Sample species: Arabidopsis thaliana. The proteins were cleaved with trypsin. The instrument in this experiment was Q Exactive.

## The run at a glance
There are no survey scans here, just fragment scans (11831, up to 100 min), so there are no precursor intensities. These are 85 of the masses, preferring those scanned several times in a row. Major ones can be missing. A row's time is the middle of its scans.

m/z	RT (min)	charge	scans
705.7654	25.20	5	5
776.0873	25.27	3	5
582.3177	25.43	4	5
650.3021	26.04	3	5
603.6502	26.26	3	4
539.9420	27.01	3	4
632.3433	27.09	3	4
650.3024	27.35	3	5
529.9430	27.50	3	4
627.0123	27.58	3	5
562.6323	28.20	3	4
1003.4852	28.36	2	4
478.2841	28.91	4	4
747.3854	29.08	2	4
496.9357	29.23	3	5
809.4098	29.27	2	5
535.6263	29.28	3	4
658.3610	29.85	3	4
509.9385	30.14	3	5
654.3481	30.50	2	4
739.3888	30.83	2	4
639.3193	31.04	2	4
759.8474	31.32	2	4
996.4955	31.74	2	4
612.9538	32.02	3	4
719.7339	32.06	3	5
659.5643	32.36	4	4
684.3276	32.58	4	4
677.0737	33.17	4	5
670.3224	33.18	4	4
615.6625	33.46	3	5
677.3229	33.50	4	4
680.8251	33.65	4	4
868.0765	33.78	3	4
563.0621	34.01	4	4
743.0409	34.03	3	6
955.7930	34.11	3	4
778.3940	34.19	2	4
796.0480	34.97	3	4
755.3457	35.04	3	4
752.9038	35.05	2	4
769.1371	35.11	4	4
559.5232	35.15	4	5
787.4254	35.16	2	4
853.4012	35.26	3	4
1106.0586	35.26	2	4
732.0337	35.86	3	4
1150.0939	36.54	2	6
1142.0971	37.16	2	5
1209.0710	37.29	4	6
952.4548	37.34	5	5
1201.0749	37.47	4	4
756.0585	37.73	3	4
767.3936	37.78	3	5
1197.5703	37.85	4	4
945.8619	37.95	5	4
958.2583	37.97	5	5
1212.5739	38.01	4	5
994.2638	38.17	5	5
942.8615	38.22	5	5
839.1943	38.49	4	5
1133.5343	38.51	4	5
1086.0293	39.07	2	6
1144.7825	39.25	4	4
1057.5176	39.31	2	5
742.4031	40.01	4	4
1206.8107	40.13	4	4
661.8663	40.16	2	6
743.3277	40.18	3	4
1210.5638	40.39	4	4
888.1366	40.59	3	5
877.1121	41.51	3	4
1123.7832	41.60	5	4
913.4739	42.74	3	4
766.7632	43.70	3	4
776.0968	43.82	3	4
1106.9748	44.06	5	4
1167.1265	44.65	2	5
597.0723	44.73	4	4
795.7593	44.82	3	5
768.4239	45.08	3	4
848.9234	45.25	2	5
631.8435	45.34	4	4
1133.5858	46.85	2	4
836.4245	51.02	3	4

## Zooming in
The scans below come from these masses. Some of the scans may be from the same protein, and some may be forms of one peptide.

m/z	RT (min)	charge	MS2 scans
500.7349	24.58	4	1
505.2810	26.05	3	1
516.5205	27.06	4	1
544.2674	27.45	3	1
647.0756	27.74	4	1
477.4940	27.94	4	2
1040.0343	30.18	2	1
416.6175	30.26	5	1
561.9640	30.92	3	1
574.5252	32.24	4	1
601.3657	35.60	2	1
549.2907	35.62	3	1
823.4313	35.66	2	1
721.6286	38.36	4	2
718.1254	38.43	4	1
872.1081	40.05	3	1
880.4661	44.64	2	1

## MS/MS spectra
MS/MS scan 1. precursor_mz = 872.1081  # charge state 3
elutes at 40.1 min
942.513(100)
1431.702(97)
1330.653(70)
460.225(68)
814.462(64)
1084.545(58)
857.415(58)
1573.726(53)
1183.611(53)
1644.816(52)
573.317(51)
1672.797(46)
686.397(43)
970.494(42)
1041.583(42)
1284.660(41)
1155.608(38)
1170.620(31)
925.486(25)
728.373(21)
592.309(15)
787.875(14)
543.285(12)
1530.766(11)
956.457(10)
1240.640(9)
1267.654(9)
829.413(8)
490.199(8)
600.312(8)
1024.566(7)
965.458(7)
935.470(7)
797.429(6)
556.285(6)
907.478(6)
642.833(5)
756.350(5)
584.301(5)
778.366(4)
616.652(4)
Ions assigned:
460.225 y4
573.317 y5 +L
686.397 y6 +L
814.462 y7 +Q
942.513 y8 +Q
1041.583 y9 +V
1170.620 y10 +E
1330.653 y11 +C[Carbamidomethyl]
1431.702 y12 +T
1530.766 y13 +V
1644.816 y14 +N
543.285 b5
600.312 b6 +G
728.373 b7 +Q
857.415 b8 +E
970.494 b9 +I
1084.545 b10 +N
1183.611 b11 +V
592.309 b11²⁺
1284.660 b12 +T
642.833 b12²⁺
1573.726 b14 +C[Carbamidomethyl]E
1672.797 b15 +V
556.285 y5-NH3
797.429 y7-NH3
925.486 y8-NH3
1024.566 y9-NH3
935.470 y16-NH3²⁺
778.366 b14-H2O²⁺
956.457 b17-NH3²⁺
829.413 a8
1155.608 a11
490.199 internal VTC[Carbamidomethyl]E
Putative IDs:
#1 GRDTLGQEINVTC[Carbamidomethyl]EVQQLLGNNR	99%

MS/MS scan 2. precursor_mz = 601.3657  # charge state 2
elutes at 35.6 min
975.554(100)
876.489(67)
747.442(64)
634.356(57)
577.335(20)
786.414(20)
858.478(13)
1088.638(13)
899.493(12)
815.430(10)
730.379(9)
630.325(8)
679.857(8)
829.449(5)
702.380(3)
Ions assigned:
577.335 y5
634.356 y6 +G
747.442 y7 +L
876.489 y8 +E
975.554 y9 +V
1088.638 y10 +L
858.478 y8-H2O
Putative IDs:
#1 LLVELGPAYVK	99%

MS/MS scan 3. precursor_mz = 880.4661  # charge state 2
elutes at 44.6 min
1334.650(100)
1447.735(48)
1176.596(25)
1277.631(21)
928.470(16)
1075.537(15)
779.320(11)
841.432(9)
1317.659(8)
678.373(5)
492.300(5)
Ions assigned:
492.300 y4
678.373 y5 +W
841.432 y6 +Y
928.470 y7 +S
1075.537 y8 +F
1176.596 y9 +T
1277.631 y10 +T
1334.650 y11 +G
1447.735 y12 +I
Putative IDs:
#1 LAQIGTTFSYWFGLR	99%

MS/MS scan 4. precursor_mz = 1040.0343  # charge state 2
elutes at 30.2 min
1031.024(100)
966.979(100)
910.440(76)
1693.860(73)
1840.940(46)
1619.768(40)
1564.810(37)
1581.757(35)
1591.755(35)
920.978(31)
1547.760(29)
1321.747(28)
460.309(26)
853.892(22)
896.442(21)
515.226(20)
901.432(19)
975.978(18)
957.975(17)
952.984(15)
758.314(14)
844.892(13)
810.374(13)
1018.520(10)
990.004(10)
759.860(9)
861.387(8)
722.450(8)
Ions assigned:
460.309 y4
722.450 y6 +YV
1321.747 y11
1564.810 y14 +AGD
1693.860 y15 +E
1840.940 y16 +F
920.978 y16²⁺
515.226 b4
758.314 b7 +AGD
1619.768 b14
810.374 b14²⁺
853.892 b15²⁺ +S
910.440 b16²⁺ +L
966.979 b17²⁺ +L
844.892 b15-H2O²⁺
901.432 b16-H2O²⁺
957.975 b17-H2O²⁺
1591.755 a14
1031.024 precursor-H2O²⁺
Putative IDs:
#1 THFEAGDDRAKEYVSLLK	99%

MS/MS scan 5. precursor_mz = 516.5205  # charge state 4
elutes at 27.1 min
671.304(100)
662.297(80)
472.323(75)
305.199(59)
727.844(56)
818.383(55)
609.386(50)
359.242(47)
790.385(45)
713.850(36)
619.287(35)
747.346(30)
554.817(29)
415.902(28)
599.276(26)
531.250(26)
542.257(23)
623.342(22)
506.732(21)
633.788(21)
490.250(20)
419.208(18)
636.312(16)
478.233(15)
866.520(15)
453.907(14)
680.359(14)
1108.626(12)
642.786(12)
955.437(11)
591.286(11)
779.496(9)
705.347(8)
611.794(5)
Ions assigned:
359.242 y3 +ALR
472.323 y4 +I
609.386 y5 +H
305.199 y5²⁺
779.496 y7 +GI
866.520 y8 +S
1108.626 y11 +GAN
554.817 y11²⁺
623.342 y12²⁺ +H
415.902 y12³⁺
636.312 y18³⁺
419.208 b3 +RFD
490.250 b4 +A
619.287 b5 +E
747.346 b6 +Q
818.383 b7 +A
955.437 b8 +H
506.732 b9²⁺ +G
542.257 b10²⁺ +A
599.276 b11²⁺ +N
642.786 b12²⁺ +S
671.304 b13²⁺ +G
727.844 b14²⁺ +I
531.250 b15³⁺ +H
633.788 b12-H2O²⁺
662.297 b13-H2O²⁺
790.385 a7
Putative IDs:
#1 RFDAEQAHGANSGIHIALR	99%

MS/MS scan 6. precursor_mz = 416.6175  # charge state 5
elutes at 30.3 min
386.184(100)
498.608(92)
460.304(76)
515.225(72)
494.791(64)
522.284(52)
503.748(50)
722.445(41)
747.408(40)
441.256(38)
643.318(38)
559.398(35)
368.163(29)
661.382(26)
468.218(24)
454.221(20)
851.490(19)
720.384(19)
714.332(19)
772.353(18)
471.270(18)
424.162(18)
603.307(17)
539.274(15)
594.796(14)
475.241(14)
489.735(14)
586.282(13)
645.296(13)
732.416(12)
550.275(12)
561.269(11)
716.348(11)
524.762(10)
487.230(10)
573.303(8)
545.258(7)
Ions assigned:
722.445 y6
851.490 y7 +E
661.382 y11²⁺
441.256 y11³⁺
747.408 y13²⁺ +GD
498.608 y13³⁺
522.284 y14³⁺ +A
386.184 b3 +THF
515.225 b4 +E
487.230 a4
471.270 internal DRAK
Putative IDs:
#1 THFEAGDDRAKEYVSLLK	90%

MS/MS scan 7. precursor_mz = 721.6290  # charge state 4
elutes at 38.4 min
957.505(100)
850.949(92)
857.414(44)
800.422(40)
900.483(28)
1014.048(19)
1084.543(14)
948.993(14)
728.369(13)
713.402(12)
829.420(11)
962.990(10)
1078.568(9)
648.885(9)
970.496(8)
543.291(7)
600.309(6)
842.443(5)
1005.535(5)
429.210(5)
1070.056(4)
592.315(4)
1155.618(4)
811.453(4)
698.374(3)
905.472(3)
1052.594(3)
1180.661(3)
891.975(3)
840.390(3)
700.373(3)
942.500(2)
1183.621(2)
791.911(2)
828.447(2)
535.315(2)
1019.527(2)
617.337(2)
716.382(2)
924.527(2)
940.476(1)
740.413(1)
Ions assigned:
535.315 y9²⁺
648.885 y11²⁺ +VQ
713.402 y12²⁺ +E
800.422 y13²⁺ +C[Propionamide]
850.949 y14²⁺ +T
900.483 y15²⁺ +V
957.505 y16²⁺ +N
1014.048 y17²⁺ +I
1078.568 y18²⁺ +E
543.291 b5
600.309 b6 +G
728.369 b7 +Q
857.414 b8 +E
429.210 b8²⁺
970.496 b9 +I
1084.543 b10 +N
1183.621 b11 +V
592.315 b11²⁺
698.374 y6-NH3
811.453 y7-NH3
1052.594 y9-NH3
1180.661 y10-NH3
791.911 y13-NH3²⁺
842.443 y14-NH3²⁺
891.975 y15-NH3²⁺
948.993 y16-NH3²⁺
1005.535 y17-NH3²⁺
1070.056 y18-NH3²⁺
840.390 b8-NH3
700.373 a7
829.420 a8
942.500 a9
1155.618 a11
Putative IDs:
#1 GRDTLGQEINVTC[Propionamide]EVQQLLGNNRVR	40%
#2 another sequence or form	60%

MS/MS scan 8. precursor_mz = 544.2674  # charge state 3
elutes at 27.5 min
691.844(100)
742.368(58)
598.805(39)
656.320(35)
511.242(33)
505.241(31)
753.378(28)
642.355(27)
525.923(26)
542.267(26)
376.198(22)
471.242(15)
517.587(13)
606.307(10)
Ions assigned:
606.307 y4
753.378 y5 +F
542.267 y8²⁺ +SDK
598.805 y9²⁺ +L
656.320 y10²⁺ +D
691.844 y11²⁺ +A
742.368 y12²⁺ +T
Putative IDs:
#1 FTADLSDKFC[Carbamidomethyl]K[Methyl]ER	60%
#2 FTADLSDKFC[Carbamidomethyl]KE[Methyl]R	25%
#3 another sequence or form	15%

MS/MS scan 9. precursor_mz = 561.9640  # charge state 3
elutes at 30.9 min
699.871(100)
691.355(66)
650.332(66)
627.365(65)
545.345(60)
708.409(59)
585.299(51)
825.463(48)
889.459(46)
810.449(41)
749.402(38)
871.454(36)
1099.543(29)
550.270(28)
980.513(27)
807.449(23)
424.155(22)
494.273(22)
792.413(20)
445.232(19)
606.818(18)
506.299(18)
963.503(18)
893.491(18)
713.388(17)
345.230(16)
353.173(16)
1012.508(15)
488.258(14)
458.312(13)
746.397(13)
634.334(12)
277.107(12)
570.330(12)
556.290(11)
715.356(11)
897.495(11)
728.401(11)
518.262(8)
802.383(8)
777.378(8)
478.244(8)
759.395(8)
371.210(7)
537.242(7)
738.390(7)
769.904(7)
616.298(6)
Ions assigned:
585.299 y5
713.388 y6 +K
810.449 y7 +P
897.495 y8 +S
1012.508 y9 +D
1099.543 y10 +S
550.270 y10²⁺
606.818 y11²⁺ +I
650.332 y12²⁺ +S
699.871 y13²⁺ +V
749.402 y14²⁺ +V
691.355 y13-NH3²⁺
556.290 precursor-NH3³⁺
Putative IDs:
#1 WVVSISDSPKPPSER	99%

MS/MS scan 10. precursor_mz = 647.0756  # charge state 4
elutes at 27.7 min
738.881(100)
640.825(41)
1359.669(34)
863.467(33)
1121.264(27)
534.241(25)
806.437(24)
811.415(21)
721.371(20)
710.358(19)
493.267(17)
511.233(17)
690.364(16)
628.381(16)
Ions assigned:
640.825 y11²⁺
690.364 y12²⁺ +V
738.881 y13²⁺ +P
534.241 b5
511.233 b10-NH3²⁺
Putative IDs:
#1 NHPGQIGNGYAPVLDC[Carbamidomethyl]HTSHIAVK	60%
#2 another sequence or form	40%

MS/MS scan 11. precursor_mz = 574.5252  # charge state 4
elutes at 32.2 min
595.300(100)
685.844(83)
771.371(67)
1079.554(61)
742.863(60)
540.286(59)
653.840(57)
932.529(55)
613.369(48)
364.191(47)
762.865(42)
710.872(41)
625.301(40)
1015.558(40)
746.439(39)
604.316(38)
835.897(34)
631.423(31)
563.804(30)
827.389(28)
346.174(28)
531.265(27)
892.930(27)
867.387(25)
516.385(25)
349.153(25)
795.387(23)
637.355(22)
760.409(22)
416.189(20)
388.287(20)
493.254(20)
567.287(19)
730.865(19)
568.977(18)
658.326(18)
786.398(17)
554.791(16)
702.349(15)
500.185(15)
Ions assigned:
388.287 y3 +LKK
516.385 y4 +K
631.423 y5 +D
746.439 y6 +D
932.529 y7 +W
1079.554 y8 +M[Oxidation]
540.286 y8²⁺
604.316 y9²⁺ +Q
685.844 y10²⁺ +Y
742.863 y11²⁺ +N
771.371 y12²⁺ +G
835.897 y13²⁺ +E
892.930 y14²⁺ +N
364.191 b3 +IYS
625.301 b5 +FN
1015.558 y8-CH4SO
531.265 y8-H2O²⁺
595.300 y9-H2O²⁺
653.840 y10-CH4SO²⁺
762.865 y12-NH3²⁺
827.389 y13-NH3²⁺
346.174 b3-H2O
493.254 b4-H2O
349.153 internal SFN
Putative IDs:
#1 IYSFNEGNYQM[Oxidation]WDDKLKK	99%

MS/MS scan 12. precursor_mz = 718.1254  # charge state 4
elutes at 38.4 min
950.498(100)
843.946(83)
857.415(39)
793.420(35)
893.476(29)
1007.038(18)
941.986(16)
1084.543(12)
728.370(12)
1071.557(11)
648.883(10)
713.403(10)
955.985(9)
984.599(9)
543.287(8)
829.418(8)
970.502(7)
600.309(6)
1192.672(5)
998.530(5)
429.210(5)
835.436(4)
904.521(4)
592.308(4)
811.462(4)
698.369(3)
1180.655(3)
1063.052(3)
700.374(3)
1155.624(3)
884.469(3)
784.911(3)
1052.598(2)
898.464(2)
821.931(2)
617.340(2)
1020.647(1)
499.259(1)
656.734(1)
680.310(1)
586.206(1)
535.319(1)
Against scan 1, the neutral mass is about 255.17 Da heavier. The peaks in common include that scan's b5, b6, b7, b8, b9, b10 and b11²⁺.
Ions assigned:
535.319 y9²⁺
648.883 y11²⁺ +VQ
713.403 y12²⁺ +E
793.420 y13²⁺ +C[Carbamidomethyl]
843.946 y14²⁺ +T
893.476 y15²⁺ +V
950.498 y16²⁺ +N
1007.038 y17²⁺ +I
1071.557 y18²⁺ +E
543.287 b5
600.309 b6 +G
728.370 b7 +Q
857.415 b8 +E
429.210 b8²⁺
970.502 b9 +I
1084.543 b10 +N
592.308 b11²⁺ +V
698.369 y6-NH3
811.462 y7-NH3
1052.598 y9-NH3
1180.655 y10-NH3
784.911 y13-NH3²⁺
835.436 y14-NH3²⁺
884.469 y15-H2O²⁺
941.986 y16-NH3²⁺
998.530 y17-NH3²⁺
1063.052 y18-NH3²⁺
700.374 a7
829.418 a8
Putative IDs:
#1 GRDTLGQEINVTC[Carbamidomethyl]EVQQLLGNNRVR	90%

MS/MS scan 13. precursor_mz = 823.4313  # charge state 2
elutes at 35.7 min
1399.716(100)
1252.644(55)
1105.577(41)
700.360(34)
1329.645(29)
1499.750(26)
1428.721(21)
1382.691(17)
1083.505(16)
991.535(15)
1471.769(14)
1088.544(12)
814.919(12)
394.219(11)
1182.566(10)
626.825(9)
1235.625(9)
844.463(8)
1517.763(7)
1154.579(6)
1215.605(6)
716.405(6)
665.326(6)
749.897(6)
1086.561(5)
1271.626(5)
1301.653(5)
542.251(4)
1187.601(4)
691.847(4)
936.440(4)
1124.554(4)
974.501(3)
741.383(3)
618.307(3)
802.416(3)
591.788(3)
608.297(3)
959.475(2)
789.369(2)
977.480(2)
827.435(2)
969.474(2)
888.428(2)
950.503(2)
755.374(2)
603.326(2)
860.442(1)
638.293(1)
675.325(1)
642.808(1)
Ions assigned:
716.405 y6
844.463 y7 +Q
991.535 y8 +F
1105.577 y9 +N
1252.644 y10 +F
626.825 y10²⁺
1399.716 y11 +F
700.360 y11²⁺
749.897 y12²⁺ +V
394.219 b3 +FVF
1086.561 b8
1215.605 b9 +E
608.297 b9²⁺
1329.645 b10 +N
665.326 b10²⁺
1428.721 b11 +V
1499.750 b12 +A
827.435 y7-NH3
974.501 y8-NH3
1088.544 y9-NH3
1235.625 y10-NH3
618.307 y10-NH3²⁺
1382.691 y11-NH3
691.847 y11-NH3²⁺
638.293 b5-NH3
741.383 b12-H2O²⁺
1187.601 a9
1301.653 a10
814.919 precursor-NH3²⁺
Putative IDs:
#1 FVFFNFQRENVAK	99%

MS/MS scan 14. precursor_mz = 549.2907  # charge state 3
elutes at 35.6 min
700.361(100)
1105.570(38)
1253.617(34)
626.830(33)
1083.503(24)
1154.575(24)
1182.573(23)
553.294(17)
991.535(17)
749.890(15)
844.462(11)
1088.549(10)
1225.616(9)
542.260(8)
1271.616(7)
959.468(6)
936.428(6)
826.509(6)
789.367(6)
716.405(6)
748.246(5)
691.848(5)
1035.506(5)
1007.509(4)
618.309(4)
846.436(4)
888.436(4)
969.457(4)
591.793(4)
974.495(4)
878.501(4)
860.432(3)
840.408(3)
Same neutral mass as scan 13, in a different charge state and at about the same time. Shared peaks include that scan's y6, y7, y8, y9, y10²⁺, y11²⁺ and y12²⁺.
Ions assigned:
716.405 y6
844.462 y7 +Q
991.535 y8 +F
1105.570 y9 +N
553.294 y9²⁺
626.830 y10²⁺ +F
700.361 y11²⁺ +F
749.890 y12²⁺ +V
974.495 y8-NH3
1088.549 y9-NH3
618.309 y10-NH3²⁺
691.848 y11-NH3²⁺
Putative IDs:
#1 FVFFNFQRENVAK	99%

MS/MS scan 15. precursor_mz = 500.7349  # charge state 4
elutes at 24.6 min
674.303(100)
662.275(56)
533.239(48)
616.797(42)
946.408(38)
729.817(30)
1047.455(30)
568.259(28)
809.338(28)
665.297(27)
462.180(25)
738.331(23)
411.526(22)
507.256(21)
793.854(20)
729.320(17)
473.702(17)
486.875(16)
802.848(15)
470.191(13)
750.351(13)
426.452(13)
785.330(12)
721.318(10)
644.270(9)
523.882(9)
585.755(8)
Ions assigned:
533.239 y5
662.275 y6 +E
809.338 y7 +F
946.408 y8 +H
473.702 y8²⁺
1047.455 y9 +T
616.797 y11²⁺ +GK
411.526 y11³⁺
674.303 y12²⁺ +N[Deamidated]
738.331 y13²⁺ +Q
802.848 y14²⁺ +E
644.270 y6-H2O
665.297 y12-H2O²⁺
729.320 y13-H2O²⁺
729.817 y13-NH3²⁺
793.854 y14-H2O²⁺
507.256 b5-H2O
750.351 b7-H2O
470.191 internal PEQN[Deamidated]
Putative IDs:
#1 QGLPEQN[Deamidated]GKTHFEAGDDR	95%

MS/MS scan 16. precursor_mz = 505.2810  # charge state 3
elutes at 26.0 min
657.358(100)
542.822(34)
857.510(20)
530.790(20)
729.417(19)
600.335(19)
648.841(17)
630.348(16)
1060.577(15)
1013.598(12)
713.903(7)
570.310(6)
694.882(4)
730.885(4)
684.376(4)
Ions assigned:
630.348 y6
729.417 y7 +V
857.510 y8 +K
1013.598 y10 +GV
542.822 y11²⁺ +A
600.335 y12²⁺ +D
657.358 y13²⁺ +N
713.903 y14²⁺ +L
648.841 b13²⁺
Putative IDs:
#1 SLNDAGVKVVESPAK	99%

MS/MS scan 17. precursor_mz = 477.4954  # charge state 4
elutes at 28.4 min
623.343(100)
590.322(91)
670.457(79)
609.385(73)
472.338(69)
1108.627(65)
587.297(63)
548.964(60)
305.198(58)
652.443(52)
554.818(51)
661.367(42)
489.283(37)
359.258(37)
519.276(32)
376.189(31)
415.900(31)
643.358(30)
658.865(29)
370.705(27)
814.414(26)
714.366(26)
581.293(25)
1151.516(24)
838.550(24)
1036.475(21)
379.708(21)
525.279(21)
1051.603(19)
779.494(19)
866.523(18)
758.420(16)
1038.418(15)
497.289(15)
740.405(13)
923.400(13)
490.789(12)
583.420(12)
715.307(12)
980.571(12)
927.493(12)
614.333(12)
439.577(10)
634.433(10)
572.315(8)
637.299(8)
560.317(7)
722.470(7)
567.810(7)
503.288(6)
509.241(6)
Compared with scan 5, the neutral mass is about 156.10 Da lighter. Shared peaks include scan 5's y5, y5²⁺, y7, y8, y11, y11²⁺, y12²⁺ and y12³⁺.
Ions assigned:
609.385 y5
305.198 y5²⁺
722.470 y6 +I
779.494 y7 +G
866.523 y8 +S
980.571 y9 +N
490.789 y9²⁺
1051.603 y10 +A
1108.627 y11 +G
554.818 y11²⁺
623.343 y12²⁺ +H
415.900 y12³⁺
658.865 y13²⁺ +A
439.577 y13³⁺
525.279 y15³⁺ +EQ
548.964 y16³⁺ +A
587.297 y17³⁺ +D
814.414 y16-NH3²⁺
Putative IDs:
#1 FDAEQAHGANSGIHIALR	99%

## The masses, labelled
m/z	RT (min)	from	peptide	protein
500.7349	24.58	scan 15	QGLPEQN[Deamidated]GKTHFEAGDDR	PSAG
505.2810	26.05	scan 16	SLNDAGVKVVESPAK	At5g08300
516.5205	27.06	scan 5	RFDAEQAHGANSGIHIALR	APX1
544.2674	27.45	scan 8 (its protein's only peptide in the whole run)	FTADLSDKFC[Carbamidomethyl]K[Methyl]ER (site uncertain)	PGL3 (rests on one peptide)
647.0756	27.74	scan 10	NHPGQIGNGYAPVLDC[Carbamidomethyl]HTSHIAVK (uncertain)	A1, if the peptide is right
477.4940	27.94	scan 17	FDAEQAHGANSGIHIALR	APX1
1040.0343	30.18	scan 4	THFEAGDDRAKEYVSLLK	PSAG
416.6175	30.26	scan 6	THFEAGDDRAKEYVSLLK	PSAG
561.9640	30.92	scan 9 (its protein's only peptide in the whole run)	WVVSISDSPKPPSER	PGL3 (rests on one peptide)
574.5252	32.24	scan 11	IYSFNEGNYQM[Oxidation]WDDKLKK	CFBP1
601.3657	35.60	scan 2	LLVELGPAYVK	At1g71810
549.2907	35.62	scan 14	FVFFNFQRENVAK	PSAG
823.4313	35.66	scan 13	FVFFNFQRENVAK	PSAG
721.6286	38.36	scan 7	GRDTLGQEINVTC[Propionamide]EVQQLLGNNRVR (only a guess)	atpB, if the peptide is right
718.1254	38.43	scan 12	GRDTLGQEINVTC[Carbamidomethyl]EVQQLLGNNRVR	atpB
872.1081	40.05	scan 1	GRDTLGQEINVTC[Carbamidomethyl]EVQQLLGNNR	atpB
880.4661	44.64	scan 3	LAQIGTTFSYWFGLR	At1g71810

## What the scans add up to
- Scans 1 and 12: 2 peptides of ATP synthase subunit beta, chloroplastic (atpB, P19366). These scans cover residues 51-75 of its 498 residues. Scan 7 may belong here too.
- Scans 2 and 3: 2 peptides of Uncharacterized aarF domain-containing protein kinase At1g71810, chloroplastic (At1g71810, Q94BU1). These scans cover residues 89-103 and 126-136 of its 692 residues.
- Scans 4, 6, 13, 14 and 15: 3 peptides of Photosystem I reaction center subunit V, chloroplastic (PSAG, Q9S7N7). These scans cover residues 81-120 of its 160 residues.
- Scans 5 and 17: 2 peptides of L-ascorbate peroxidase 1, cytosolic (APX1, Q05431). These scans cover residues 61-79 of its 250 residues.
- Scans 8 and 9: 2 peptides of 6-phosphogluconolactonase 3, chloroplastic (PGL3, Q84WW2). These scans cover residues 99-111 and 250-264 of its 325 residues.